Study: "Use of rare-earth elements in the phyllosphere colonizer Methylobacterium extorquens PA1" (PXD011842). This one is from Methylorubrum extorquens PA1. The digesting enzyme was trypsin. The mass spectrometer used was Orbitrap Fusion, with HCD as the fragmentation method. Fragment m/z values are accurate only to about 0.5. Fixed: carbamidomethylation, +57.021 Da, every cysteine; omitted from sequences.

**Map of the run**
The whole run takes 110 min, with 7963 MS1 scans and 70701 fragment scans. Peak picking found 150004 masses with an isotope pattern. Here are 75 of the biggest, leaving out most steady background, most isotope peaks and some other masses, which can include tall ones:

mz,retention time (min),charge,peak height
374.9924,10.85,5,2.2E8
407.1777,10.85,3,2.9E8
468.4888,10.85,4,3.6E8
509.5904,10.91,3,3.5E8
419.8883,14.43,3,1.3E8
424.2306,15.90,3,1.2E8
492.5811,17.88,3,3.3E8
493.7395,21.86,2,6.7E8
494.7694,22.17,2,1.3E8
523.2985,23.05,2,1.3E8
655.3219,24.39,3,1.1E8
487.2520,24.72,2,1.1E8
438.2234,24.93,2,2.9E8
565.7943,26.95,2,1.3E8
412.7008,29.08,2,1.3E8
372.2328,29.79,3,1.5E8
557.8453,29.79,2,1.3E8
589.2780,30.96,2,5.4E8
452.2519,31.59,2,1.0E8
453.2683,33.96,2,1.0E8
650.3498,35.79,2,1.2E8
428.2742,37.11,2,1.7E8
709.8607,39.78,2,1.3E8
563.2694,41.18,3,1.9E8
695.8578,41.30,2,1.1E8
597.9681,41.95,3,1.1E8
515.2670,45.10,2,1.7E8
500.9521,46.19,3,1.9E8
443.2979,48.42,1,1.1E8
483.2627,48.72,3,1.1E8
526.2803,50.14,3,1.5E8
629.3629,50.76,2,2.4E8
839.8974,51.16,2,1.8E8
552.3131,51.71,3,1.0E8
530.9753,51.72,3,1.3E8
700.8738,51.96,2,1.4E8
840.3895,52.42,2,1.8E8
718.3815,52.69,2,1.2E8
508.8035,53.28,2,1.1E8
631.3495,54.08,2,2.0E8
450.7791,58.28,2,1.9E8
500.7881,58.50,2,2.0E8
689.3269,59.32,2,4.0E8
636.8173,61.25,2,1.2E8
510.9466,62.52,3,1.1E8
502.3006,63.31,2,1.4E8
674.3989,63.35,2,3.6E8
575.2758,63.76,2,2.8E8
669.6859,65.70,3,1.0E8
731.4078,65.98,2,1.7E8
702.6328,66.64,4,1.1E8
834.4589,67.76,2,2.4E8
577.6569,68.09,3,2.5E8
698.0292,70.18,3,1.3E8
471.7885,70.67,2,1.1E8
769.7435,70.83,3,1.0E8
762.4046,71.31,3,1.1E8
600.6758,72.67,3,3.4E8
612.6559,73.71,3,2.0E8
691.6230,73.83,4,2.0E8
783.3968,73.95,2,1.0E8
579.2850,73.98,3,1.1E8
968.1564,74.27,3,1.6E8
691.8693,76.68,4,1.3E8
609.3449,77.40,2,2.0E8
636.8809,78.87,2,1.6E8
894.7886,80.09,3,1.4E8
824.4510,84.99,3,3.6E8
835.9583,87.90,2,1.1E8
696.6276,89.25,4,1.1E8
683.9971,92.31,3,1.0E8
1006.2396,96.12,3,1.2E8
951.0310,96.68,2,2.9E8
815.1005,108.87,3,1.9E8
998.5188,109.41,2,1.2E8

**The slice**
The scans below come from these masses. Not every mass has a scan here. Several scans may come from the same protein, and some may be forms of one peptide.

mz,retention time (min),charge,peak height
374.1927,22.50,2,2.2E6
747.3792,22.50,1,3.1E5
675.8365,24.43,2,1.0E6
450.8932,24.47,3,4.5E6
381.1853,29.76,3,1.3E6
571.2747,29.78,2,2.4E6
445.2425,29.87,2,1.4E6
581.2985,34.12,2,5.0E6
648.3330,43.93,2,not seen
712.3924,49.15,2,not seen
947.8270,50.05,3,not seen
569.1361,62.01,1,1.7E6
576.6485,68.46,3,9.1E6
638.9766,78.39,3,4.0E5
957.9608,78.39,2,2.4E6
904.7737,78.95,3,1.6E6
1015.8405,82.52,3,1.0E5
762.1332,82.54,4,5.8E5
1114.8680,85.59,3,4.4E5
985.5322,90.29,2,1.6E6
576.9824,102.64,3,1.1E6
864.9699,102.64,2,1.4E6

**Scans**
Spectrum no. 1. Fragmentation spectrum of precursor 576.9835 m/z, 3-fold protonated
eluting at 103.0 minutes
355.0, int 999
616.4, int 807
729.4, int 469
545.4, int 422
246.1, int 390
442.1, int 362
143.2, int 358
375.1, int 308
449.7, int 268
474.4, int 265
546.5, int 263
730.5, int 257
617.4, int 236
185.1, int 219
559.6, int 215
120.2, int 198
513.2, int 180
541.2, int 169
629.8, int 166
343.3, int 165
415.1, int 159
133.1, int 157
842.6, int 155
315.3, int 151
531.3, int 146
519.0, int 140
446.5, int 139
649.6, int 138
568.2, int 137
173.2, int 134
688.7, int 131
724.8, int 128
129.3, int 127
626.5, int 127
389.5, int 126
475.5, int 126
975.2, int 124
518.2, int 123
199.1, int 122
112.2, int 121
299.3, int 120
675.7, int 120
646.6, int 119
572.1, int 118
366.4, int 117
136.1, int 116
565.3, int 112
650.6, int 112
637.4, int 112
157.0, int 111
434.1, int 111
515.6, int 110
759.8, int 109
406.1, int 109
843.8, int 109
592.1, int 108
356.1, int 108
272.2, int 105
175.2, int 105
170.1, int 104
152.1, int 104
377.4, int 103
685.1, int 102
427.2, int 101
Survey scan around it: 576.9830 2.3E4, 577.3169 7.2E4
Matches: {"AAEAVALCTLLAAVEAR": 0.99}
Source protein: Aminotransferase class I/II-fold pyridoxal phosphate-dependent enzyme (KEC54_03685, A0AAX3WJD6, Methylorubrum extorquens)
Ion assignments:
355.0, int 999 [unassigned]
616.4, int 807 [y6]
729.4, int 469 [y7]
545.4, int 422 [y5]
246.1, int 390 [y2]
442.1, int 362 [b5]
143.2, int 358 [b2]
375.1, int 308 [y3]
449.7, int 268 [unassigned]
474.4, int 265 [y4]
546.5, int 263 [unassigned]
730.5, int 257 [y7 isotope]
617.4, int 236 [y6 isotope]
185.1, int 219 [unassigned]
559.6, int 215 [unassigned]
120.2, int 198 [unassigned]
513.2, int 180 [b6]
541.2, int 169 [unassigned]
629.8, int 166 [unassigned]
343.3, int 165 [b4]
415.1, int 159 [unassigned]
133.1, int 157 [unassigned]
842.6, int 155 [y8]
315.3, int 151 [unassigned]
531.3, int 146 [unassigned]
519.0, int 140 [unassigned]
446.5, int 139 [unassigned]
649.6, int 138 [unassigned]
568.2, int 137 [unassigned]
173.2, int 134 [unassigned]
688.7, int 131 [unassigned]
724.8, int 128 [unassigned]
129.3, int 127 [unassigned]
626.5, int 127 [b7]
389.5, int 126 [unassigned]
475.5, int 126 [unassigned]
975.2, int 124 [unassigned]
518.2, int 123 [unassigned]
199.1, int 122 [unassigned]
112.2, int 121 [unassigned]
299.3, int 120 [unassigned]
675.7, int 120 [unassigned]
646.6, int 119 [unassigned]
572.1, int 118 [unassigned]
366.4, int 117 [unassigned]
136.1, int 116 [unassigned]
565.3, int 112 [unassigned]
650.6, int 112 [unassigned]
637.4, int 112 [unassigned]
157.0, int 111 [unassigned]
434.1, int 111 [unassigned]
515.6, int 110 [unassigned]
759.8, int 109 [unassigned]
406.1, int 109 [unassigned]
843.8, int 109 [unassigned]
592.1, int 108 [unassigned]
356.1, int 108 [unassigned]
272.2, int 105 [b3]
175.2, int 105 [y1]
170.1, int 104 [unassigned]
152.1, int 104 [unassigned]
377.4, int 103 [unassigned]
685.1, int 102 [unassigned]
427.2, int 101 [unassigned]

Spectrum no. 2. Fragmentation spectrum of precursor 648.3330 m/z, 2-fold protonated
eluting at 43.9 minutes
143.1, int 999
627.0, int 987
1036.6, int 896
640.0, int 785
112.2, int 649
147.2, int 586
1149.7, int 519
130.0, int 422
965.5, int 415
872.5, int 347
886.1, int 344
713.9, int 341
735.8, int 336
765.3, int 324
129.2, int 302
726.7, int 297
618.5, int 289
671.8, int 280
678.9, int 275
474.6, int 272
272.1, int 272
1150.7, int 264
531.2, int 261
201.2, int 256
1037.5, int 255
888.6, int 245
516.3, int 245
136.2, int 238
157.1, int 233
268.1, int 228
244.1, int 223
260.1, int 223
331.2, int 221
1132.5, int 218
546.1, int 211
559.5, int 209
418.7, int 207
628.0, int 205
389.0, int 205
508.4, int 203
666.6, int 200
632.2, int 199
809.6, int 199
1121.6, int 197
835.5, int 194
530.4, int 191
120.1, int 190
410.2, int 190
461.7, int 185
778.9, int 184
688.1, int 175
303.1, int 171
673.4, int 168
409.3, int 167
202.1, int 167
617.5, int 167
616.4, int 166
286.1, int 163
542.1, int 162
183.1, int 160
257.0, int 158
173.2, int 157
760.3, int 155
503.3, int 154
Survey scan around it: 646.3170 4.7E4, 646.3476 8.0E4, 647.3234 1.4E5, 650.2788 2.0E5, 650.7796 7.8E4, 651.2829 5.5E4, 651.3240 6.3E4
Matches: no confident match

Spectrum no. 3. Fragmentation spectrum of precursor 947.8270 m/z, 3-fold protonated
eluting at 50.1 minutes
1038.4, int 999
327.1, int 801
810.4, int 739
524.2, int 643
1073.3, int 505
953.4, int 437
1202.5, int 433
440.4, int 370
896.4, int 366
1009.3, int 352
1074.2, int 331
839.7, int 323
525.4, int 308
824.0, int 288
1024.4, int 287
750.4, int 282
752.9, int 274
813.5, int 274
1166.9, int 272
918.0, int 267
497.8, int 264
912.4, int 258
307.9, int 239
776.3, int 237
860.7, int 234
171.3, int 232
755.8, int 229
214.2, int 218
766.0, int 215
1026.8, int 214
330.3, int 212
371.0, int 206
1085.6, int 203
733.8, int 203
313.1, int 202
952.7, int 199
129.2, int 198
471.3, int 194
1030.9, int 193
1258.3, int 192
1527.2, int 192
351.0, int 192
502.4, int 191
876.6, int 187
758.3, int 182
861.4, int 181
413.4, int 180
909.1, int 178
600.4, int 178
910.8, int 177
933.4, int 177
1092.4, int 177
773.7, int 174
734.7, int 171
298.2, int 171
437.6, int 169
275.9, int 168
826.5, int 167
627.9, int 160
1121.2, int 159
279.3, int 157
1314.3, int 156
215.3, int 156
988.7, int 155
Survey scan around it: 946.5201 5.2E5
Matches: {"VVQLAGEAGIALTPAGATHPYGKDPHDR": 0.90}
Source protein: Aminotransferase class I/II-fold pyridoxal phosphate-dependent enzyme (KEC54_03685, A0AAX3WJD6, Methylorubrum extorquens)
Ion assignments:
1038.4, int 999 [b22^2]
327.1, int 801 [b3]
810.4, int 739 [y15^2]
524.2, int 643 [y4]
1073.3, int 505 [y21^2]
953.4, int 437 [unassigned]
1202.5, int 433 [unassigned]
440.4, int 370 [b4]
896.4, int 366 [unassigned]
1009.3, int 352 [unassigned]
1074.2, int 331 [unassigned]
839.7, int 323 [unassigned]
525.4, int 308 [unassigned]
824.0, int 288 [unassigned]
1024.4, int 287 [unassigned]
750.4, int 282 [b8-H2O or y6-NH3]
752.9, int 274 [unassigned]
813.5, int 274 [unassigned]
1166.9, int 272 [unassigned]
918.0, int 267 [unassigned]
497.8, int 264 [unassigned]
912.4, int 258 [unassigned]
307.9, int 239 [unassigned]
776.3, int 237 [unassigned]
860.7, int 234 [y16^2]
171.3, int 232 [unassigned]
755.8, int 229 [unassigned]
214.2, int 218 [y3^2]
766.0, int 215 [unassigned]
1026.8, int 214 [unassigned]
330.3, int 212 [unassigned]
371.0, int 206 [unassigned]
1085.6, int 203 [unassigned]
733.8, int 203 [unassigned]
313.1, int 202 [unassigned]
952.7, int 199 [y18^2]
129.2, int 198 [unassigned]
471.3, int 194 [unassigned]
1030.9, int 193 [unassigned]
1258.3, int 192 [y25^2]
1527.2, int 192 [unassigned]
351.0, int 192 [unassigned]
502.4, int 191 [unassigned]
876.6, int 187 [unassigned]
758.3, int 182 [unassigned]
861.4, int 181 [unassigned]
413.4, int 180 [unassigned]
909.1, int 178 [unassigned]
600.4, int 178 [unassigned]
910.8, int 177 [unassigned]
933.4, int 177 [unassigned]
1092.4, int 177 [unassigned]
773.7, int 174 [b24^3]
734.7, int 171 [unassigned]
298.2, int 171 [unassigned]
437.6, int 169 [unassigned]
275.9, int 168 [unassigned]
826.5, int 167 [unassigned]
627.9, int 160 [unassigned]
1121.2, int 159 [unassigned]
279.3, int 157 [unassigned]
1314.3, int 156 [unassigned]
215.3, int 156 [unassigned]
988.7, int 155 [unassigned]

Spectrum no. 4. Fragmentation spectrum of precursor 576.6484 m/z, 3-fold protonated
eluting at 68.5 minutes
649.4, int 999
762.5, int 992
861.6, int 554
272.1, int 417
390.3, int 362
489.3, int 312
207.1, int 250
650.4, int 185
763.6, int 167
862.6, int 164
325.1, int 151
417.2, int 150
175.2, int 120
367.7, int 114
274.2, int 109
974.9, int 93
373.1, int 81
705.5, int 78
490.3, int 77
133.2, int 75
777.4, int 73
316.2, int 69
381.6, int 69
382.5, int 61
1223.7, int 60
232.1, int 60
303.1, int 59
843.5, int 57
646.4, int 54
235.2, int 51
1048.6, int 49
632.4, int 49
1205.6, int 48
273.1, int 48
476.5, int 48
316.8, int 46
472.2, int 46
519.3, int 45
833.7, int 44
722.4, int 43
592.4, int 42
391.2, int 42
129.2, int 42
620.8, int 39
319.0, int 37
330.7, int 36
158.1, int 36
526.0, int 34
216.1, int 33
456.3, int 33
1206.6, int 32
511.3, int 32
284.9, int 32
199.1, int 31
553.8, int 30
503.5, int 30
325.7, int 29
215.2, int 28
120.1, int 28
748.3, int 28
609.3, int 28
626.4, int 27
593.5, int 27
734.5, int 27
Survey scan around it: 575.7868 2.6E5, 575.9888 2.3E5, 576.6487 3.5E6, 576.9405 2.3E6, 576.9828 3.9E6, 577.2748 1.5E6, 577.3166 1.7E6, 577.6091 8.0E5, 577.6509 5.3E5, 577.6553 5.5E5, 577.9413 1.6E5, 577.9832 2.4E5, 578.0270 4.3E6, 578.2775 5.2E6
Matches: no reliable match

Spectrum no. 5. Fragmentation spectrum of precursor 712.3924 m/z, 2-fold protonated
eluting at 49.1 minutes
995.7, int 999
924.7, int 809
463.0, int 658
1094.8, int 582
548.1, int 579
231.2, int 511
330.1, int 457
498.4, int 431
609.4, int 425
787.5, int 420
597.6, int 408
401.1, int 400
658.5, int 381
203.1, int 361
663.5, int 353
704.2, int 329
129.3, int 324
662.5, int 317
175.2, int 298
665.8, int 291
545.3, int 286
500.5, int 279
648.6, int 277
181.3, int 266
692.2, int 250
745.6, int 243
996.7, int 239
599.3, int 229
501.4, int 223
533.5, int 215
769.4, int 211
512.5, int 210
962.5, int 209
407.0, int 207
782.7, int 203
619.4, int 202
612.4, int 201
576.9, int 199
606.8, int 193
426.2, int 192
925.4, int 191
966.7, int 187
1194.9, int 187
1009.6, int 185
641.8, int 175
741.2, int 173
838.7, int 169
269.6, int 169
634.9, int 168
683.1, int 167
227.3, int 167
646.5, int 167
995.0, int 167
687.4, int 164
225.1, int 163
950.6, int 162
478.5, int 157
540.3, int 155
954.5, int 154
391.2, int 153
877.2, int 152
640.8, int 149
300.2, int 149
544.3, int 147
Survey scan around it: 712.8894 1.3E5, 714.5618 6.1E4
Matches: {"VMVVAHELGLAER": 0.99}
Source protein: Putative glutathione S-transferase (TK0001_2255, A0A2N9ANB3, Methylorubrum extorquens)
Ion assignments:
995.7, int 999 [y9]
924.7, int 809 [y8]
463.0, int 658 [y8^2]
1094.8, int 582 [y10]
548.1, int 579 [y10^2]
231.2, int 511 [b2]
330.1, int 457 [b3 or y6^2]
498.4, int 431 [y9^2]
609.4, int 425 [unassigned]
787.5, int 420 [y7]
597.6, int 408 [y11^2]
401.1, int 400 [unassigned]
658.5, int 381 [y6]
203.1, int 361 [a2]
663.5, int 353 [unassigned]
704.2, int 329 [unassigned]
129.3, int 324 [unassigned]
662.5, int 317 [unassigned]
175.2, int 298 [y1]
665.8, int 291 [unassigned]
545.3, int 286 [y5]
500.5, int 279 [b5]
648.6, int 277 [unassigned]
181.3, int 266 [unassigned]
692.2, int 250 [unassigned]
745.6, int 243 [unassigned]
996.7, int 239 [y9 isotope]
599.3, int 229 [unassigned]
501.4, int 223 [unassigned]
533.5, int 215 [unassigned]
769.4, int 211 [unassigned]
512.5, int 210 [unassigned]
962.5, int 209 [unassigned]
407.0, int 207 [unassigned]
782.7, int 203 [unassigned]
619.4, int 202 [b6-H2O]
612.4, int 201 [unassigned]
576.9, int 199 [unassigned]
606.8, int 193 [unassigned]
426.2, int 192 [unassigned]
925.4, int 191 [unassigned]
966.7, int 187 [unassigned]
1194.9, int 187 [unassigned]
1009.6, int 185 [unassigned]
641.8, int 175 [unassigned]
741.2, int 173 [unassigned]
838.7, int 169 [unassigned]
269.6, int 169 [unassigned]
634.9, int 168 [unassigned]
683.1, int 167 [unassigned]
227.3, int 167 [unassigned]
646.5, int 167 [unassigned]
995.0, int 167 [unassigned]
687.4, int 164 [unassigned]
225.1, int 163 [unassigned]
950.6, int 162 [unassigned]
478.5, int 157 [unassigned]
540.3, int 155 [unassigned]
954.5, int 154 [unassigned]
391.2, int 153 [unassigned]
877.2, int 152 [unassigned]
640.8, int 149 [unassigned]
300.2, int 149 [unassigned]
544.3, int 147 [unassigned]

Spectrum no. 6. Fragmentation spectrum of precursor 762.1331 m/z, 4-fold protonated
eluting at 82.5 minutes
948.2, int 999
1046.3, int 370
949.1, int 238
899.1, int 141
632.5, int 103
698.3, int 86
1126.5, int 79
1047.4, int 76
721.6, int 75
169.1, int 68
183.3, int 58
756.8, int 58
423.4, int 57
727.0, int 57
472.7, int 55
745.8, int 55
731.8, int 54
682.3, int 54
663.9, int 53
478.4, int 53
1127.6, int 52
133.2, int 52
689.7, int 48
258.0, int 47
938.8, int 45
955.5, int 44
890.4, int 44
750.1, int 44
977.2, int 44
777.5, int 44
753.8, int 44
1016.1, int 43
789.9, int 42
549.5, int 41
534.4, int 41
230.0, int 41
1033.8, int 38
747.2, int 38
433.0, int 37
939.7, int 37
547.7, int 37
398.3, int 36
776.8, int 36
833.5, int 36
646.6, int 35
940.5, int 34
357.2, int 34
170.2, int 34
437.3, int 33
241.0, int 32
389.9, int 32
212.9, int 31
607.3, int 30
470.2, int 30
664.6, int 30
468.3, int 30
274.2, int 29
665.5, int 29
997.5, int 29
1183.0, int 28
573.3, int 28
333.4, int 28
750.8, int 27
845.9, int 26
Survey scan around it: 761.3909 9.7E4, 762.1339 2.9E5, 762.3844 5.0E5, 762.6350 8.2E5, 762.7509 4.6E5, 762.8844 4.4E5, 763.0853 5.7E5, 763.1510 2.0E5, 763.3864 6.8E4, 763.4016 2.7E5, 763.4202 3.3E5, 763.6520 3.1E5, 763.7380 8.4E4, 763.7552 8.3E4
Matches: {"QEPITILCPVPGYDRHFALCEGFGIR": 0.90}
Source protein: Aminotransferase class I/II-fold pyridoxal phosphate-dependent enzyme (KEC54_03685, A0AAX3WJD6, Methylorubrum extorquens)
Ion assignments:
948.2, int 999 [y16^2]
1046.3, int 370 [y18^2]
949.1, int 238 [unassigned]
899.1, int 141 [y15^2]
632.5, int 103 [y16^3]
698.3, int 86 [unassigned]
1126.5, int 79 [unassigned]
1047.4, int 76 [unassigned]
721.6, int 75 [unassigned]
169.1, int 68 [unassigned]
183.3, int 58 [unassigned]
756.8, int 58 [unassigned]
423.4, int 57 [unassigned]
727.0, int 57 [unassigned]
472.7, int 55 [unassigned]
745.8, int 55 [unassigned]
731.8, int 54 [unassigned]
682.3, int 54 [b6]
663.9, int 53 [unassigned]
478.4, int 53 [unassigned]
1127.6, int 52 [unassigned]
133.2, int 52 [unassigned]
689.7, int 48 [unassigned]
258.0, int 47 [b2]
938.8, int 45 [unassigned]
955.5, int 44 [b8]
890.4, int 44 [unassigned]
750.1, int 44 [unassigned]
977.2, int 44 [unassigned]
777.5, int 44 [b7-H2O]
753.8, int 44 [unassigned]
1016.1, int 43 [unassigned]
789.9, int 42 [unassigned]
549.5, int 41 [unassigned]
534.4, int 41 [unassigned]
230.0, int 41 [a2]
1033.8, int 38 [unassigned]
747.2, int 38 [unassigned]
433.0, int 37 [unassigned]
939.7, int 37 [unassigned]
547.7, int 37 [unassigned]
398.3, int 36 [unassigned]
776.8, int 36 [unassigned]
833.5, int 36 [unassigned]
646.6, int 35 [unassigned]
940.5, int 34 [unassigned]
357.2, int 34 [unassigned]
170.2, int 34 [unassigned]
437.3, int 33 [unassigned]
241.0, int 32 [b2-NH3]
389.9, int 32 [unassigned]
212.9, int 31 [unassigned]
607.3, int 30 [unassigned]
470.2, int 30 [unassigned]
664.6, int 30 [unassigned]
468.3, int 30 [b4]
274.2, int 29 [unassigned]
665.5, int 29 [unassigned]
997.5, int 29 [y17^2]
1183.0, int 28 [unassigned]
573.3, int 28 [unassigned]
333.4, int 28 [unassigned]
750.8, int 27 [unassigned]
845.9, int 26 [unassigned]

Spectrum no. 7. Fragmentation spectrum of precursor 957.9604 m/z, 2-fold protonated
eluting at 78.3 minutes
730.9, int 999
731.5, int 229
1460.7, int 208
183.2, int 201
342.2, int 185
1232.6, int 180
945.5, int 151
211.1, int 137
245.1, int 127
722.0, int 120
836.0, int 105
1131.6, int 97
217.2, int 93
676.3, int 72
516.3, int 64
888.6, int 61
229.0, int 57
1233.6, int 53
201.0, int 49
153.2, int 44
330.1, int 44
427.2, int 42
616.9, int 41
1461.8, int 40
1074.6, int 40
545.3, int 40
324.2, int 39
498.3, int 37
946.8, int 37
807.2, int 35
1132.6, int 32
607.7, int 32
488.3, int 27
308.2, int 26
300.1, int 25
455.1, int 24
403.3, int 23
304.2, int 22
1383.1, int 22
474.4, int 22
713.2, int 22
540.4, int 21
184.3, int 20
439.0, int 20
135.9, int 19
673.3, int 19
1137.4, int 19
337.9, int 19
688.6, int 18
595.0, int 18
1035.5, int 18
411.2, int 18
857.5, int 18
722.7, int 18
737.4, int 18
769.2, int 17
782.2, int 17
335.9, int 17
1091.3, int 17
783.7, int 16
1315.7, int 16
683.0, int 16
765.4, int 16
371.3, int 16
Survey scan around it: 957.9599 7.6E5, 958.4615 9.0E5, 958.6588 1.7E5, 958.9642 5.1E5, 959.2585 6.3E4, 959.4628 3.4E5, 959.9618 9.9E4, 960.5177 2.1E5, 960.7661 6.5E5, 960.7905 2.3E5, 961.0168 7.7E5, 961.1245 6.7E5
Matches: {"MIPIPMTGEGPDMAAVER": 0.99}
Source protein: Aminotransferase class I/II-fold pyridoxal phosphate-dependent enzyme (KEC54_03685, A0AAX3WJD6, Methylorubrum extorquens)
Ion assignments:
730.9, int 999 [y14^2]
731.5, int 229 [unassigned]
1460.7, int 208 [y14]
183.2, int 201 [unassigned]
342.2, int 185 [b3]
1232.6, int 180 [y12]
945.5, int 151 [y9]
211.1, int 137 [unassigned]
245.1, int 127 [b2]
722.0, int 120 [y14-H2O^2]
836.0, int 105 [y16^2]
1131.6, int 97 [y11]
217.2, int 93 [a2]
676.3, int 72 [y6]
516.3, int 64 [unassigned]
888.6, int 61 [y8]
229.0, int 57 [unassigned]
1233.6, int 53 [y12 isotope]
201.0, int 49 [unassigned]
153.2, int 44 [unassigned]
330.1, int 44 [unassigned]
427.2, int 42 [a4]
616.9, int 41 [y12^2]
1461.8, int 40 [y14 isotope]
1074.6, int 40 [y10]
545.3, int 40 [y5]
324.2, int 39 [b3-H2O]
498.3, int 37 [unassigned]
946.8, int 37 [unassigned]
807.2, int 35 [unassigned]
1132.6, int 32 [y11 isotope]
607.7, int 32 [unassigned]
488.3, int 27 [unassigned]
308.2, int 26 [unassigned]
300.1, int 25 [unassigned]
455.1, int 24 [unassigned]
403.3, int 23 [y3]
304.2, int 22 [y2]
1383.1, int 22 [unassigned]
474.4, int 22 [y4]
713.2, int 22 [unassigned]
540.4, int 21 [unassigned]
184.3, int 20 [unassigned]
439.0, int 20 [unassigned]
135.9, int 19 [unassigned]
673.3, int 19 [unassigned]
1137.4, int 19 [unassigned]
337.9, int 19 [unassigned]
688.6, int 18 [unassigned]
595.0, int 18 [unassigned]
1035.5, int 18 [unassigned]
411.2, int 18 [unassigned]
857.5, int 18 [unassigned]
722.7, int 18 [unassigned]
737.4, int 18 [unassigned]
769.2, int 17 [unassigned]
782.2, int 17 [unassigned]
335.9, int 17 [unassigned]
1091.3, int 17 [unassigned]
783.7, int 16 [unassigned]
1315.7, int 16 [unassigned]
683.0, int 16 [unassigned]
765.4, int 16 [unassigned]
371.3, int 16 [unassigned]

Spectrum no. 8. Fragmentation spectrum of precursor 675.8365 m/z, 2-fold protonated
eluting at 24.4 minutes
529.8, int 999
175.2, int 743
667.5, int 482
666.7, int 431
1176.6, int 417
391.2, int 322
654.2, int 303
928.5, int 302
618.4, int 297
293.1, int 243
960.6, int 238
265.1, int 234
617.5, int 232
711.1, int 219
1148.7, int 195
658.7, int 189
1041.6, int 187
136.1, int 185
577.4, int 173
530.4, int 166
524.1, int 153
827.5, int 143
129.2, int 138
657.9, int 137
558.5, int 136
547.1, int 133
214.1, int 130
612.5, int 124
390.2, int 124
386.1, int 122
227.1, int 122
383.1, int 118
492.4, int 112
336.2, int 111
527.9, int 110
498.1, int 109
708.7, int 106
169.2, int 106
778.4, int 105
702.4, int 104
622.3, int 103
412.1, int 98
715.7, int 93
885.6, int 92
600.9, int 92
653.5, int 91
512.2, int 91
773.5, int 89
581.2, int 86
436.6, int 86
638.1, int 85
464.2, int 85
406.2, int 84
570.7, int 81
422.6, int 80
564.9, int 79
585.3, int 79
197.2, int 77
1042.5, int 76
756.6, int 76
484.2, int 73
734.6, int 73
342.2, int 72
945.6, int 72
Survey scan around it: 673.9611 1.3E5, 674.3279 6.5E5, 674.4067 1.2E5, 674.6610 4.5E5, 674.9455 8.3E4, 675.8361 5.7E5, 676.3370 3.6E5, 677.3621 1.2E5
Matches: {"YELTARPESER": 0.99}
Source protein: Putative glutathione S-transferase (TK0001_2255, A0A2N9ANB3, Methylorubrum extorquens)
Ion assignments:
529.8, int 999 [y9^2]
175.2, int 743 [y1]
667.5, int 482 [unassigned]
666.7, int 431 [p-H2O^2]
1176.6, int 417 [b10]
391.2, int 322 [y3]
654.2, int 303 [unassigned]
928.5, int 302 [unassigned]
618.4, int 297 [unassigned]
293.1, int 243 [b2]
960.6, int 238 [b8]
265.1, int 234 [unassigned]
617.5, int 232 [unassigned]
711.1, int 219 [unassigned]
1148.7, int 195 [unassigned]
658.7, int 189 [unassigned]
1041.6, int 187 [y9-NH3]
136.1, int 185 [unassigned]
577.4, int 173 [unassigned]
530.4, int 166 [unassigned]
524.1, int 153 [unassigned]
827.5, int 143 [y7-NH3]
129.2, int 138 [unassigned]
657.9, int 137 [unassigned]
558.5, int 136 [unassigned]
547.1, int 133 [unassigned]
214.1, int 130 [unassigned]
612.5, int 124 [unassigned]
390.2, int 124 [unassigned]
386.1, int 122 [unassigned]
227.1, int 122 [unassigned]
383.1, int 118 [unassigned]
492.4, int 112 [unassigned]
336.2, int 111 [unassigned]
527.9, int 110 [unassigned]
498.1, int 109 [unassigned]
708.7, int 106 [unassigned]
169.2, int 106 [unassigned]
778.4, int 105 [unassigned]
702.4, int 104 [unassigned]
622.3, int 103 [unassigned]
412.1, int 98 [unassigned]
715.7, int 93 [unassigned]
885.6, int 92 [unassigned]
600.9, int 92 [unassigned]
653.5, int 91 [unassigned]
512.2, int 91 [unassigned]
773.5, int 89 [y6]
581.2, int 86 [unassigned]
436.6, int 86 [unassigned]
638.1, int 85 [unassigned]
464.2, int 85 [unassigned]
406.2, int 84 [b3]
570.7, int 81 [unassigned]
422.6, int 80 [unassigned]
564.9, int 79 [unassigned]
585.3, int 79 [y10-H2O^2]
197.2, int 77 [unassigned]
1042.5, int 76 [y9-NH3 isotope]
756.6, int 76 [y6-NH3]
484.2, int 73 [unassigned]
734.6, int 73 [b6]
342.2, int 72 [unassigned]
945.6, int 72 [y8]

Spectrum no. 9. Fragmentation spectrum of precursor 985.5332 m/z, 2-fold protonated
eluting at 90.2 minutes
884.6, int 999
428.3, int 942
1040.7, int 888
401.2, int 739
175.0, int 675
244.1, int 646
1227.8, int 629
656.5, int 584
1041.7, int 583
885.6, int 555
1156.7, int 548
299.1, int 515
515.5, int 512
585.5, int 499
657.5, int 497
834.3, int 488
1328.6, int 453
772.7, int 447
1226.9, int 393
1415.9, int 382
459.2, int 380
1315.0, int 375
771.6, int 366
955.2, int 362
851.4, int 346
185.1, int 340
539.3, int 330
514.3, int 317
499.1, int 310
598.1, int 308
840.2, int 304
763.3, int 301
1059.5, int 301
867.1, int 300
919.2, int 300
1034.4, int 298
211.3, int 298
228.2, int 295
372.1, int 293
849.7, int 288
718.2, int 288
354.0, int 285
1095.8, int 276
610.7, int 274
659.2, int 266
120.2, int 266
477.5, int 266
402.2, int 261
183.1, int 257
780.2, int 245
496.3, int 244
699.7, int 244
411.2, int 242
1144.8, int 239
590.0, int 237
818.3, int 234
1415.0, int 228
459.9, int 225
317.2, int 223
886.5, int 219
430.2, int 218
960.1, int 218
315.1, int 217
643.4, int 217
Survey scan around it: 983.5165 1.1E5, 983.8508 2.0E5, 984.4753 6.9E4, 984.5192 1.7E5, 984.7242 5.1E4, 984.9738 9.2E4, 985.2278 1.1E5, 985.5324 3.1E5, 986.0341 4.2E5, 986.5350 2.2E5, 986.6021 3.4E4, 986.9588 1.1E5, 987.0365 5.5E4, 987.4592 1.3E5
Matches: {"ALNEQSTADGVLDAALLIR": 0.99}
Source protein: Putative glutathione S-transferase (TK0001_2255, A0A2N9ANB3, Methylorubrum extorquens)
Ion assignments:
884.6, int 999 [y8]
428.3, int 942 [b4]
1040.7, int 888 [y10]
401.2, int 739 [y3]
175.0, int 675 [y1]
244.1, int 646 [unassigned]
1227.8, int 629 [unassigned]
656.5, int 584 [y6]
1041.7, int 583 [y10 isotope]
885.6, int 555 [y8 isotope]
1156.7, int 548 [unassigned]
299.1, int 515 [b3]
515.5, int 512 [unassigned]
585.5, int 499 [y5]
657.5, int 497 [unassigned]
834.3, int 488 [unassigned]
1328.6, int 453 [unassigned]
772.7, int 447 [unassigned]
1226.9, int 393 [y12]
1415.9, int 382 [unassigned]
459.2, int 380 [unassigned]
1315.0, int 375 [unassigned]
771.6, int 366 [y7]
955.2, int 362 [unassigned]
851.4, int 346 [unassigned]
185.1, int 340 [b2]
539.3, int 330 [b5-NH3]
514.3, int 317 [y4]
499.1, int 310 [unassigned]
598.1, int 308 [unassigned]
840.2, int 304 [unassigned]
763.3, int 301 [unassigned]
1059.5, int 301 [unassigned]
867.1, int 300 [unassigned]
919.2, int 300 [unassigned]
1034.4, int 298 [unassigned]
211.3, int 298 [unassigned]
228.2, int 295 [unassigned]
372.1, int 293 [unassigned]
849.7, int 288 [unassigned]
718.2, int 288 [unassigned]
354.0, int 285 [unassigned]
1095.8, int 276 [unassigned]
610.7, int 274 [unassigned]
659.2, int 266 [unassigned]
120.2, int 266 [unassigned]
477.5, int 266 [unassigned]
402.2, int 261 [y3 isotope]
183.1, int 257 [unassigned]
780.2, int 245 [unassigned]
496.3, int 244 [unassigned]
699.7, int 244 [unassigned]
411.2, int 242 [b4-NH3]
1144.8, int 239 [unassigned]
590.0, int 237 [unassigned]
818.3, int 234 [unassigned]
1415.0, int 228 [y14]
459.9, int 225 [unassigned]
317.2, int 223 [unassigned]
886.5, int 219 [unassigned]
430.2, int 218 [unassigned]
960.1, int 218 [unassigned]
315.1, int 217 [unassigned]
643.4, int 217 [b6]

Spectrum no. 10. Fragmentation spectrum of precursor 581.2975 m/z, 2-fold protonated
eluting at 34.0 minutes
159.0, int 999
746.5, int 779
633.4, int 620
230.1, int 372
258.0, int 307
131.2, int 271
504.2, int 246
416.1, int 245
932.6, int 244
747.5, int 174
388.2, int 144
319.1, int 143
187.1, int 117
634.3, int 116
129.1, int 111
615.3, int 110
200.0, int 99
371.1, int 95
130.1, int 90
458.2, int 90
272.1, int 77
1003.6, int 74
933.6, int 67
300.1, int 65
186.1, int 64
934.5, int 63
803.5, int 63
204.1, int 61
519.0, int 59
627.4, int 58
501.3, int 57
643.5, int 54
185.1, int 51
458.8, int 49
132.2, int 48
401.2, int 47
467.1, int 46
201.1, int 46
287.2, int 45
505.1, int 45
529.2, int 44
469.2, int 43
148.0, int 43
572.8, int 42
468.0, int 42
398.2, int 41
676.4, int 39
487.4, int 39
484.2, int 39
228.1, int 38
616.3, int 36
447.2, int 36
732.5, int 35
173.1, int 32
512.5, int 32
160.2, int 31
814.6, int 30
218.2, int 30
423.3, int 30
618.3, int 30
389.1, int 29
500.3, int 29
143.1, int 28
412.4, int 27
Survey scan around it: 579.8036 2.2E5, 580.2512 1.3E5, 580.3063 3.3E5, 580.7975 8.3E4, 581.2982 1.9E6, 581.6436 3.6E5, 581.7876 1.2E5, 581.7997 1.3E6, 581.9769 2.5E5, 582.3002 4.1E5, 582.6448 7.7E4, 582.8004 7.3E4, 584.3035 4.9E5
Matches: {"SAAWIEGQTAK": 0.99}
Source protein: Putative glutathione S-transferase (TK0001_2255, A0A2N9ANB3, Methylorubrum extorquens)
Ion assignments:
159.0, int 999 [unassigned]
746.5, int 779 [y7]
633.4, int 620 [y6]
230.1, int 372 [b3]
258.0, int 307 [unassigned]
131.2, int 271 [a2]
504.2, int 246 [y5]
416.1, int 245 [b4]
932.6, int 244 [y8]
747.5, int 174 [y7 isotope]
388.2, int 144 [a4]
319.1, int 143 [y3]
187.1, int 117 [unassigned]
634.3, int 116 [y6 isotope]
129.1, int 111 [y1-H2O]
615.3, int 110 [y6-H2O]
200.0, int 99 [y2-H2O]
371.1, int 95 [unassigned]
130.1, int 90 [unassigned]
458.2, int 90 [unassigned]
272.1, int 77 [unassigned]
1003.6, int 74 [y9]
933.6, int 67 [y8 isotope]
300.1, int 65 [unassigned]
186.1, int 64 [unassigned]
934.5, int 63 [unassigned]
803.5, int 63 [unassigned]
204.1, int 61 [unassigned]
519.0, int 59 [unassigned]
627.4, int 58 [unassigned]
501.3, int 57 [unassigned]
643.5, int 54 [unassigned]
185.1, int 51 [unassigned]
458.8, int 49 [unassigned]
132.2, int 48 [unassigned]
401.2, int 47 [unassigned]
467.1, int 46 [unassigned]
201.1, int 46 [unassigned]
287.2, int 45 [unassigned]
505.1, int 45 [y5 isotope]
529.2, int 44 [b5]
469.2, int 43 [unassigned]
148.0, int 43 [unassigned]
572.8, int 42 [unassigned]
468.0, int 42 [unassigned]
398.2, int 41 [b4-H2O]
676.4, int 39 [unassigned]
487.4, int 39 [unassigned]
484.2, int 39 [unassigned]
228.1, int 38 [unassigned]
616.3, int 36 [unassigned]
447.2, int 36 [y4]
732.5, int 35 [unassigned]
173.1, int 32 [unassigned]
512.5, int 32 [unassigned]
160.2, int 31 [unassigned]
814.6, int 30 [unassigned]
218.2, int 30 [y2]
423.3, int 30 [unassigned]
618.3, int 30 [unassigned]
389.1, int 29 [unassigned]
500.3, int 29 [unassigned]
143.1, int 28 [unassigned]
412.4, int 27 [unassigned]

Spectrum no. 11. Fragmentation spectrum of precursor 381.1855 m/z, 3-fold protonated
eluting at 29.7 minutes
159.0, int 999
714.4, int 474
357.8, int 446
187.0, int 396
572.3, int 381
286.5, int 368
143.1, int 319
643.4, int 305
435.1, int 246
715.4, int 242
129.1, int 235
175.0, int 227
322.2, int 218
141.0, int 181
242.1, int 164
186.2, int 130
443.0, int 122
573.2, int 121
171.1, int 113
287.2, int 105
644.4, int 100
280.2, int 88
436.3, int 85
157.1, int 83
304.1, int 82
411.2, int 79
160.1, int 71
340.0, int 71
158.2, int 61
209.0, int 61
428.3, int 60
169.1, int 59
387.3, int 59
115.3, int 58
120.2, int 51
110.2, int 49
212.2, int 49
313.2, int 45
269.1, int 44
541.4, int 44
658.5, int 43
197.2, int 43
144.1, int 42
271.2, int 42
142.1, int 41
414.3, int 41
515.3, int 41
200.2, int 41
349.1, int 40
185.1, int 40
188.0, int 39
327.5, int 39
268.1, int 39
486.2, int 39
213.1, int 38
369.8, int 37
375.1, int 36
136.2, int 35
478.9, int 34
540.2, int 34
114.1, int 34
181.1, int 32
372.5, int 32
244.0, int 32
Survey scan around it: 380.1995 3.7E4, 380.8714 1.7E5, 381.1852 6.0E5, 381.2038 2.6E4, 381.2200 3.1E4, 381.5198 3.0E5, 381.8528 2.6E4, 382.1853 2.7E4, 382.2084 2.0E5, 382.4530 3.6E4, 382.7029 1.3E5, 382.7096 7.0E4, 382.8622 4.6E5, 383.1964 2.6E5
Matches: {"DAAGIAAHMER": 0.99}
Source protein: Aminotransferase class I/II-fold pyridoxal phosphate-dependent enzyme (KEC54_03685, A0AAX3WJD6, Methylorubrum extorquens)
Ion assignments:
159.0, int 999 [a2]
714.4, int 474 [y6]
357.8, int 446 [y6^2]
187.0, int 396 [b2]
572.3, int 381 [y4]
286.5, int 368 [y4^2]
143.1, int 319 [unassigned]
643.4, int 305 [y5]
435.1, int 246 [y3]
715.4, int 242 [y6 isotope]
129.1, int 235 [unassigned]
175.0, int 227 [y1]
322.2, int 218 [y5^2]
141.0, int 181 [unassigned]
242.1, int 164 [unassigned]
186.2, int 130 [unassigned]
443.0, int 122 [y8^2]
573.2, int 121 [y4 isotope]
171.1, int 113 [unassigned]
287.2, int 105 [unassigned]
644.4, int 100 [y5 isotope]
280.2, int 88 [unassigned]
436.3, int 85 [y3 isotope]
157.1, int 83 [y1-H2O]
304.1, int 82 [y2]
411.2, int 79 [unassigned]
160.1, int 71 [unassigned]
340.0, int 71 [unassigned]
158.2, int 61 [unassigned]
209.0, int 61 [unassigned]
428.3, int 60 [b5]
169.1, int 59 [unassigned]
387.3, int 59 [unassigned]
115.3, int 58 [unassigned]
120.2, int 51 [unassigned]
110.2, int 49 [unassigned]
212.2, int 49 [unassigned]
313.2, int 45 [unassigned]
269.1, int 44 [unassigned]
541.4, int 44 [unassigned]
658.5, int 43 [unassigned]
197.2, int 43 [unassigned]
144.1, int 42 [unassigned]
271.2, int 42 [unassigned]
142.1, int 41 [unassigned]
414.3, int 41 [y7^2]
515.3, int 41 [unassigned]
200.2, int 41 [unassigned]
349.1, int 40 [unassigned]
185.1, int 40 [unassigned]
188.0, int 39 [unassigned]
327.5, int 39 [unassigned]
268.1, int 39 [unassigned]
486.2, int 39 [unassigned]
213.1, int 38 [unassigned]
369.8, int 37 [unassigned]
375.1, int 36 [unassigned]
136.2, int 35 [unassigned]
478.9, int 34 [unassigned]
540.2, int 34 [unassigned]
114.1, int 34 [unassigned]
181.1, int 32 [unassigned]
372.5, int 32 [unassigned]
244.0, int 32 [unassigned]

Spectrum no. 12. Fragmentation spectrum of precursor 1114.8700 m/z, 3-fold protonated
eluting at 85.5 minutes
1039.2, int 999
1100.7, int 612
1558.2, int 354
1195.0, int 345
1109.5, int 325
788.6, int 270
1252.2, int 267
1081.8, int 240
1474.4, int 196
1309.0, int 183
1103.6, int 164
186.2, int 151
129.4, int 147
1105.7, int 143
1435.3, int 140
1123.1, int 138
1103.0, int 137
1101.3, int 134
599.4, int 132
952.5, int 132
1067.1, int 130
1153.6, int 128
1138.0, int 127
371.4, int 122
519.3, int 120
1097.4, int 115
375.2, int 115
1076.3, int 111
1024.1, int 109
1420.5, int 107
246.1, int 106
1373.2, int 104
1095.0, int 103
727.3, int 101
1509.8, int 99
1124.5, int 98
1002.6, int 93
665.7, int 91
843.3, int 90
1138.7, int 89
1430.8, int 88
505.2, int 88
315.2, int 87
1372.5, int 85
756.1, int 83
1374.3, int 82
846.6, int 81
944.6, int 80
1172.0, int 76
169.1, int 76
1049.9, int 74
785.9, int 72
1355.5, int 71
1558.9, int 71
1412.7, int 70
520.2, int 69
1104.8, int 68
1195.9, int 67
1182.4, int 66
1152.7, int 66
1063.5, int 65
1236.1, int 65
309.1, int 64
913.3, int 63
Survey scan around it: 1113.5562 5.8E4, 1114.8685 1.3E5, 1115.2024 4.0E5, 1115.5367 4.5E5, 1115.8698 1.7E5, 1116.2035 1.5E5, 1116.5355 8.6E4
Matches: no peptide assigned

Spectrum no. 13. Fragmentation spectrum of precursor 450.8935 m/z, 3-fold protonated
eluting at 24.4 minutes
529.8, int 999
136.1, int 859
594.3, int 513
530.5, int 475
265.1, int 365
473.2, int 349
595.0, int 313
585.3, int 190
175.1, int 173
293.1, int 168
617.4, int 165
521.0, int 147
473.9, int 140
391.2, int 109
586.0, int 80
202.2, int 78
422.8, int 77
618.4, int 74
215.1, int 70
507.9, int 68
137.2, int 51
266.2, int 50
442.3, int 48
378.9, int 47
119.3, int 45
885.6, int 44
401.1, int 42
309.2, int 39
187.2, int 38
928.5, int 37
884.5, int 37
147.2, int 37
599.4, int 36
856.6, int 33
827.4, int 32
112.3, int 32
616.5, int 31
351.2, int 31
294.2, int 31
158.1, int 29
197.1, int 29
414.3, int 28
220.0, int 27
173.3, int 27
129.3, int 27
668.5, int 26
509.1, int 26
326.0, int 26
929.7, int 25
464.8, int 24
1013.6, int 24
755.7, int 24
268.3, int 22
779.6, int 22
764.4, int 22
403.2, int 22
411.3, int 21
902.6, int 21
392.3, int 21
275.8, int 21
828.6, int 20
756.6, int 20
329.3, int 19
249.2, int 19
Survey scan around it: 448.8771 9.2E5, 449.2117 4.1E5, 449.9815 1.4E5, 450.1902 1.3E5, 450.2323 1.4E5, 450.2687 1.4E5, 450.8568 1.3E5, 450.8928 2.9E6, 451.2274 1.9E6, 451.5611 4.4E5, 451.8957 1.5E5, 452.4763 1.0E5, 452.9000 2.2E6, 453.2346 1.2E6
The same neutral mass as scan 8, in a different charge state and at about the same time. The peaks in common include that scan's b2, y1, y3 and y9^2.
Matches: {"YELTARPESER": 0.99}
Source protein: Putative glutathione S-transferase (TK0001_2255, A0A2N9ANB3, Methylorubrum extorquens)
Ion assignments:
529.8, int 999 [y9^2]
136.1, int 859 [imm Y]
594.3, int 513 [y10^2]
530.5, int 475 [unassigned]
265.1, int 365 [a2]
473.2, int 349 [y8^2]
595.0, int 313 [unassigned]
585.3, int 190 [y10-H2O^2]
175.1, int 173 [y1]
293.1, int 168 [b2]
617.4, int 165 [y5]
521.0, int 147 [y9-H2O^2]
473.9, int 140 [unassigned]
391.2, int 109 [y3]
586.0, int 80 [unassigned]
202.2, int 78 [unassigned]
422.8, int 77 [y7^2]
618.4, int 74 [y5 isotope]
215.1, int 70 [unassigned]
507.9, int 68 [unassigned]
137.2, int 51 [unassigned]
266.2, int 50 [unassigned]
442.3, int 48 [unassigned]
378.9, int 47 [unassigned]
119.3, int 45 [unassigned]
885.6, int 44 [unassigned]
401.1, int 42 [unassigned]
309.2, int 39 [y5^2]
187.2, int 38 [unassigned]
928.5, int 37 [unassigned]
884.5, int 37 [unassigned]
147.2, int 37 [unassigned]
599.4, int 36 [unassigned]
856.6, int 33 [unassigned]
827.4, int 32 [unassigned]
112.3, int 32 [unassigned]
616.5, int 31 [unassigned]
351.2, int 31 [unassigned]
294.2, int 31 [unassigned]
158.1, int 29 [y1-NH3]
197.1, int 29 [unassigned]
414.3, int 28 [unassigned]
220.0, int 27 [unassigned]
173.3, int 27 [unassigned]
129.3, int 27 [unassigned]
668.5, int 26 [unassigned]
509.1, int 26 [unassigned]
326.0, int 26 [unassigned]
929.7, int 25 [unassigned]
464.8, int 24 [unassigned]
1013.6, int 24 [unassigned]
755.7, int 24 [unassigned]
268.3, int 22 [unassigned]
779.6, int 22 [unassigned]
764.4, int 22 [unassigned]
403.2, int 22 [unassigned]
411.3, int 21 [unassigned]
902.6, int 21 [unassigned]
392.3, int 21 [y3 isotope]
275.8, int 21 [unassigned]
828.6, int 20 [unassigned]
756.6, int 20 [unassigned]
329.3, int 19 [unassigned]
249.2, int 19 [unassigned]

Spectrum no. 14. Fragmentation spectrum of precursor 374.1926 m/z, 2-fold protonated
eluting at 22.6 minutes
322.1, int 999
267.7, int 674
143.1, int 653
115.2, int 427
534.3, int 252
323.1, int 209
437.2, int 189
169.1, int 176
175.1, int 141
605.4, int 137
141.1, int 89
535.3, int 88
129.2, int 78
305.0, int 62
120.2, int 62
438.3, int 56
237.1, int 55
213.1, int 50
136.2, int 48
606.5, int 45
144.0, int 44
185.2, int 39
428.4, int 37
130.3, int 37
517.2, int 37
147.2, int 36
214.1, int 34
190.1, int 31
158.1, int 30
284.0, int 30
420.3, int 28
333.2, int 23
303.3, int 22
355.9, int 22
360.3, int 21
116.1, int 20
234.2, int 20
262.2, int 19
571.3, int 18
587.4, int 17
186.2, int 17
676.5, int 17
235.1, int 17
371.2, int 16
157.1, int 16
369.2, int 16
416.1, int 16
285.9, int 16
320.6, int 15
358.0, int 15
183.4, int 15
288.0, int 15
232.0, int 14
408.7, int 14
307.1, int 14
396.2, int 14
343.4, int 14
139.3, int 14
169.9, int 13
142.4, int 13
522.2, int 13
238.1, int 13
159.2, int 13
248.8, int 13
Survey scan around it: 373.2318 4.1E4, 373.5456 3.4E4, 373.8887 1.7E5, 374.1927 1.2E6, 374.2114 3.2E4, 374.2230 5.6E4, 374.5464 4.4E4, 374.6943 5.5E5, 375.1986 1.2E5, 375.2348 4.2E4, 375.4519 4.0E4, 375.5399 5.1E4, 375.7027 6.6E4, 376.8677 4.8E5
Matches: {"AAAPDFR": 0.99}
Source protein: Aminotransferase class I/II-fold pyridoxal phosphate-dependent enzyme (KEC54_03685, A0AAX3WJD6, Methylorubrum extorquens)
Ion assignments:
322.1, int 999 [y2]
267.7, int 674 [y4^2]
143.1, int 653 [b2]
115.2, int 427 [a2]
534.3, int 252 [y4]
323.1, int 209 [unassigned]
437.2, int 189 [y3]
169.1, int 176 [unassigned]
175.1, int 141 [y1]
605.4, int 137 [y5]
141.1, int 89 [unassigned]
535.3, int 88 [y4 isotope]
129.2, int 78 [unassigned]
305.0, int 62 [unassigned]
120.2, int 62 [imm F]
438.3, int 56 [y3 isotope]
237.1, int 55 [unassigned]
213.1, int 50 [unassigned]
136.2, int 48 [unassigned]
606.5, int 45 [y5 isotope]
144.0, int 44 [unassigned]
185.2, int 39 [unassigned]
428.4, int 37 [unassigned]
130.3, int 37 [unassigned]
517.2, int 37 [y4-NH3]
147.2, int 36 [unassigned]
214.1, int 34 [b3]
190.1, int 31 [unassigned]
158.1, int 30 [y1-NH3]
284.0, int 30 [unassigned]
420.3, int 28 [unassigned]
333.2, int 23 [unassigned]
303.3, int 22 [y5^2]
355.9, int 22 [unassigned]
360.3, int 21 [unassigned]
116.1, int 20 [unassigned]
234.2, int 20 [unassigned]
262.2, int 19 [unassigned]
571.3, int 18 [unassigned]
587.4, int 17 [unassigned]
186.2, int 17 [unassigned]
676.5, int 17 [unassigned]
235.1, int 17 [unassigned]
371.2, int 16 [unassigned]
157.1, int 16 [unassigned]
369.2, int 16 [unassigned]
416.1, int 16 [unassigned]
285.9, int 16 [unassigned]
320.6, int 15 [unassigned]
358.0, int 15 [unassigned]
183.4, int 15 [unassigned]
288.0, int 15 [unassigned]
232.0, int 14 [unassigned]
408.7, int 14 [unassigned]
307.1, int 14 [unassigned]
396.2, int 14 [unassigned]
343.4, int 14 [unassigned]
139.3, int 14 [unassigned]
169.9, int 13 [unassigned]
142.4, int 13 [unassigned]
522.2, int 13 [unassigned]
238.1, int 13 [unassigned]
159.2, int 13 [unassigned]
248.8, int 13 [unassigned]

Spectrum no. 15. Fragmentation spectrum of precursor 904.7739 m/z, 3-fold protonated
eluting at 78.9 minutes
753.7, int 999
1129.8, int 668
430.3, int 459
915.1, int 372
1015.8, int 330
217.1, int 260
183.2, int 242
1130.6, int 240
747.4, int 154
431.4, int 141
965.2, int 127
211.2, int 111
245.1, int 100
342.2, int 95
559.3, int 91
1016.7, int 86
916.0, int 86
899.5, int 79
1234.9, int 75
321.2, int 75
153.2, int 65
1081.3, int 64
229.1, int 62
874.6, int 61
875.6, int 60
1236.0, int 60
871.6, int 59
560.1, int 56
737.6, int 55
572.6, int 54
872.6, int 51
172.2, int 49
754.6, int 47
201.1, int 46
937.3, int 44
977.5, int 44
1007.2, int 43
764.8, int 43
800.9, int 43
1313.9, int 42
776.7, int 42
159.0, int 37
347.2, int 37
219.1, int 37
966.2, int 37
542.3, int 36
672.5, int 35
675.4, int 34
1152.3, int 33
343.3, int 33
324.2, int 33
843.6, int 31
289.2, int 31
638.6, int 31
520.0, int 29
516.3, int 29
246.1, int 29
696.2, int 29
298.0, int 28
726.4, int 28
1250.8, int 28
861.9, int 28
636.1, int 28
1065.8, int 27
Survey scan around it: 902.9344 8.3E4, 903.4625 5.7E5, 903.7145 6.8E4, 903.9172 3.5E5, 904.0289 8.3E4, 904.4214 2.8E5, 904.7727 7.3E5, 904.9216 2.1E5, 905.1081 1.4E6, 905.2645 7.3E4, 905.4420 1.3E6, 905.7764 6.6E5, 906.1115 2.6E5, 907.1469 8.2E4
Compared with scan 7, this peptide measures about 797.39 Da heavier. Recurring here: that scan's b2 and b3. Moved by the same mass, divided by the ion's charge: that scan's y12^2 to 1015.8 (y20^2 here), y14^2 to 1129.8 (y22^2 here), y16^2 to 1234.9 (y24^2 here).
Matches: {"MIPIPMTGEGPDMAAVEREAADPSVK": 0.90}
Source protein: Aminotransferase class I/II-fold pyridoxal phosphate-dependent enzyme (KEC54_03685, A0AAX3WJD6, Methylorubrum extorquens)
Ion assignments:
753.7, int 999 [y22^3]
1129.8, int 668 [y22^2]
430.3, int 459 [y4]
915.1, int 372 [unassigned]
1015.8, int 330 [y20^2]
217.1, int 260 [a2]
183.2, int 242 [unassigned]
1130.6, int 240 [unassigned]
747.4, int 154 [unassigned]
431.4, int 141 [y4 isotope]
965.2, int 127 [y19^2]
211.2, int 111 [unassigned]
245.1, int 100 [b2]
342.2, int 95 [b3]
559.3, int 91 [unassigned]
1016.7, int 86 [unassigned]
916.0, int 86 [unassigned]
899.5, int 79 [unassigned]
1234.9, int 75 [y24^2]
321.2, int 75 [unassigned]
153.2, int 65 [unassigned]
1081.3, int 64 [unassigned]
229.1, int 62 [y2-NH3]
874.6, int 61 [unassigned]
875.6, int 60 [unassigned]
1236.0, int 60 [unassigned]
871.6, int 59 [unassigned]
560.1, int 56 [unassigned]
737.6, int 55 [y14^2]
572.6, int 54 [unassigned]
872.6, int 51 [unassigned]
172.2, int 49 [unassigned]
754.6, int 47 [unassigned]
201.1, int 46 [unassigned]
937.3, int 44 [unassigned]
977.5, int 44 [unassigned]
1007.2, int 43 [unassigned]
764.8, int 43 [unassigned]
800.9, int 43 [unassigned]
1313.9, int 42 [unassigned]
776.7, int 42 [unassigned]
159.0, int 37 [unassigned]
347.2, int 37 [unassigned]
219.1, int 37 [unassigned]
966.2, int 37 [unassigned]
542.3, int 36 [unassigned]
672.5, int 35 [unassigned]
675.4, int 34 [unassigned]
1152.3, int 33 [unassigned]
343.3, int 33 [unassigned]
324.2, int 33 [b3-H2O]
843.6, int 31 [y16^2]
289.2, int 31 [unassigned]
638.6, int 31 [unassigned]
520.0, int 29 [unassigned]
516.3, int 29 [unassigned]
246.1, int 29 [unassigned]
696.2, int 29 [unassigned]
298.0, int 28 [unassigned]
726.4, int 28 [unassigned]
1250.8, int 28 [unassigned]
861.9, int 28 [unassigned]
636.1, int 28 [unassigned]
1065.8, int 27 [unassigned]

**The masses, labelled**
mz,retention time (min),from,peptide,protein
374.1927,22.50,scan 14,AAAPDFR,Aminotransferase class I/II-fold pyridoxal phosphate-dependent enzyme (A0AAX3WJD6)
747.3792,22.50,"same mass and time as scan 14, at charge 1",AAAPDFR,Aminotransferase class I/II-fold pyridoxal phosphate-dependent enzyme (A0AAX3WJD6)
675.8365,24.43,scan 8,YELTARPESER,Putative glutathione S-transferase (A0A2N9ANB3)
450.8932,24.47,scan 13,YELTARPESER,Putative glutathione S-transferase (A0A2N9ANB3)
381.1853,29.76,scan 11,DAAGIAAHMER,Aminotransferase class I/II-fold pyridoxal phosphate-dependent enzyme (A0AAX3WJD6)
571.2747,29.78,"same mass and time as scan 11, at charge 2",DAAGIAAHMER,Aminotransferase class I/II-fold pyridoxal phosphate-dependent enzyme (A0AAX3WJD6)
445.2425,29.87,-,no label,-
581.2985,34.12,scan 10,SAAWIEGQTAK,Putative glutathione S-transferase (A0A2N9ANB3)
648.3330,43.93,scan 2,no label,-
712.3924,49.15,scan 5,VMVVAHELGLAER,Putative glutathione S-transferase (A0A2N9ANB3)
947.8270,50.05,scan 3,VVQLAGEAGIALTPAGATHPYGKDPHDR,Aminotransferase class I/II-fold pyridoxal phosphate-dependent enzyme (A0AAX3WJD6)
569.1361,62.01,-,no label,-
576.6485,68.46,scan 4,no label,-
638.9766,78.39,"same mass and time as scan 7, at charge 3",MIPIPMTGEGPDMAAVER,Aminotransferase class I/II-fold pyridoxal phosphate-dependent enzyme (A0AAX3WJD6)
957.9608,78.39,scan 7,MIPIPMTGEGPDMAAVER,Aminotransferase class I/II-fold pyridoxal phosphate-dependent enzyme (A0AAX3WJD6)
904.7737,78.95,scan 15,MIPIPMTGEGPDMAAVEREAADPSVK,Aminotransferase class I/II-fold pyridoxal phosphate-dependent enzyme (A0AAX3WJD6)
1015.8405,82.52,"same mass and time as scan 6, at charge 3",QEPITILCPVPGYDRHFALCEGFGIR,Aminotransferase class I/II-fold pyridoxal phosphate-dependent enzyme (A0AAX3WJD6)
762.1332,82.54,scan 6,QEPITILCPVPGYDRHFALCEGFGIR,Aminotransferase class I/II-fold pyridoxal phosphate-dependent enzyme (A0AAX3WJD6)
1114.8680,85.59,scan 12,no label,-
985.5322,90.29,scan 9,ALNEQSTADGVLDAALLIR,Putative glutathione S-transferase (A0A2N9ANB3)
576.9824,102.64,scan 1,AAEAVALCTLLAAVEAR,Aminotransferase class I/II-fold pyridoxal phosphate-dependent enzyme (A0AAX3WJD6)
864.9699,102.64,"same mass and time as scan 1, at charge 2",AAEAVALCTLLAAVEAR,Aminotransferase class I/II-fold pyridoxal phosphate-dependent enzyme (A0AAX3WJD6)

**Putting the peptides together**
- Scans 1, 3, 6, 7, 11, 14 and 15: 7 peptides of Aminotransferase class I/II-fold pyridoxal phosphate-dependent enzyme (KEC54_03685, A0AAX3WJD6, Methylorubrum extorquens). These scans cover residues 128-179, 208-214, 303-313, 362-389 and 406-422 of its 425 residues.
- Scans 5, 8, 9, 10 and 13: 4 peptides of Putative glutathione S-transferase (TK0001_2255, A0A2N9ANB3, Methylorubrum extorquens). These scans cover residues 15-27 and 93-133 of its 203 residues.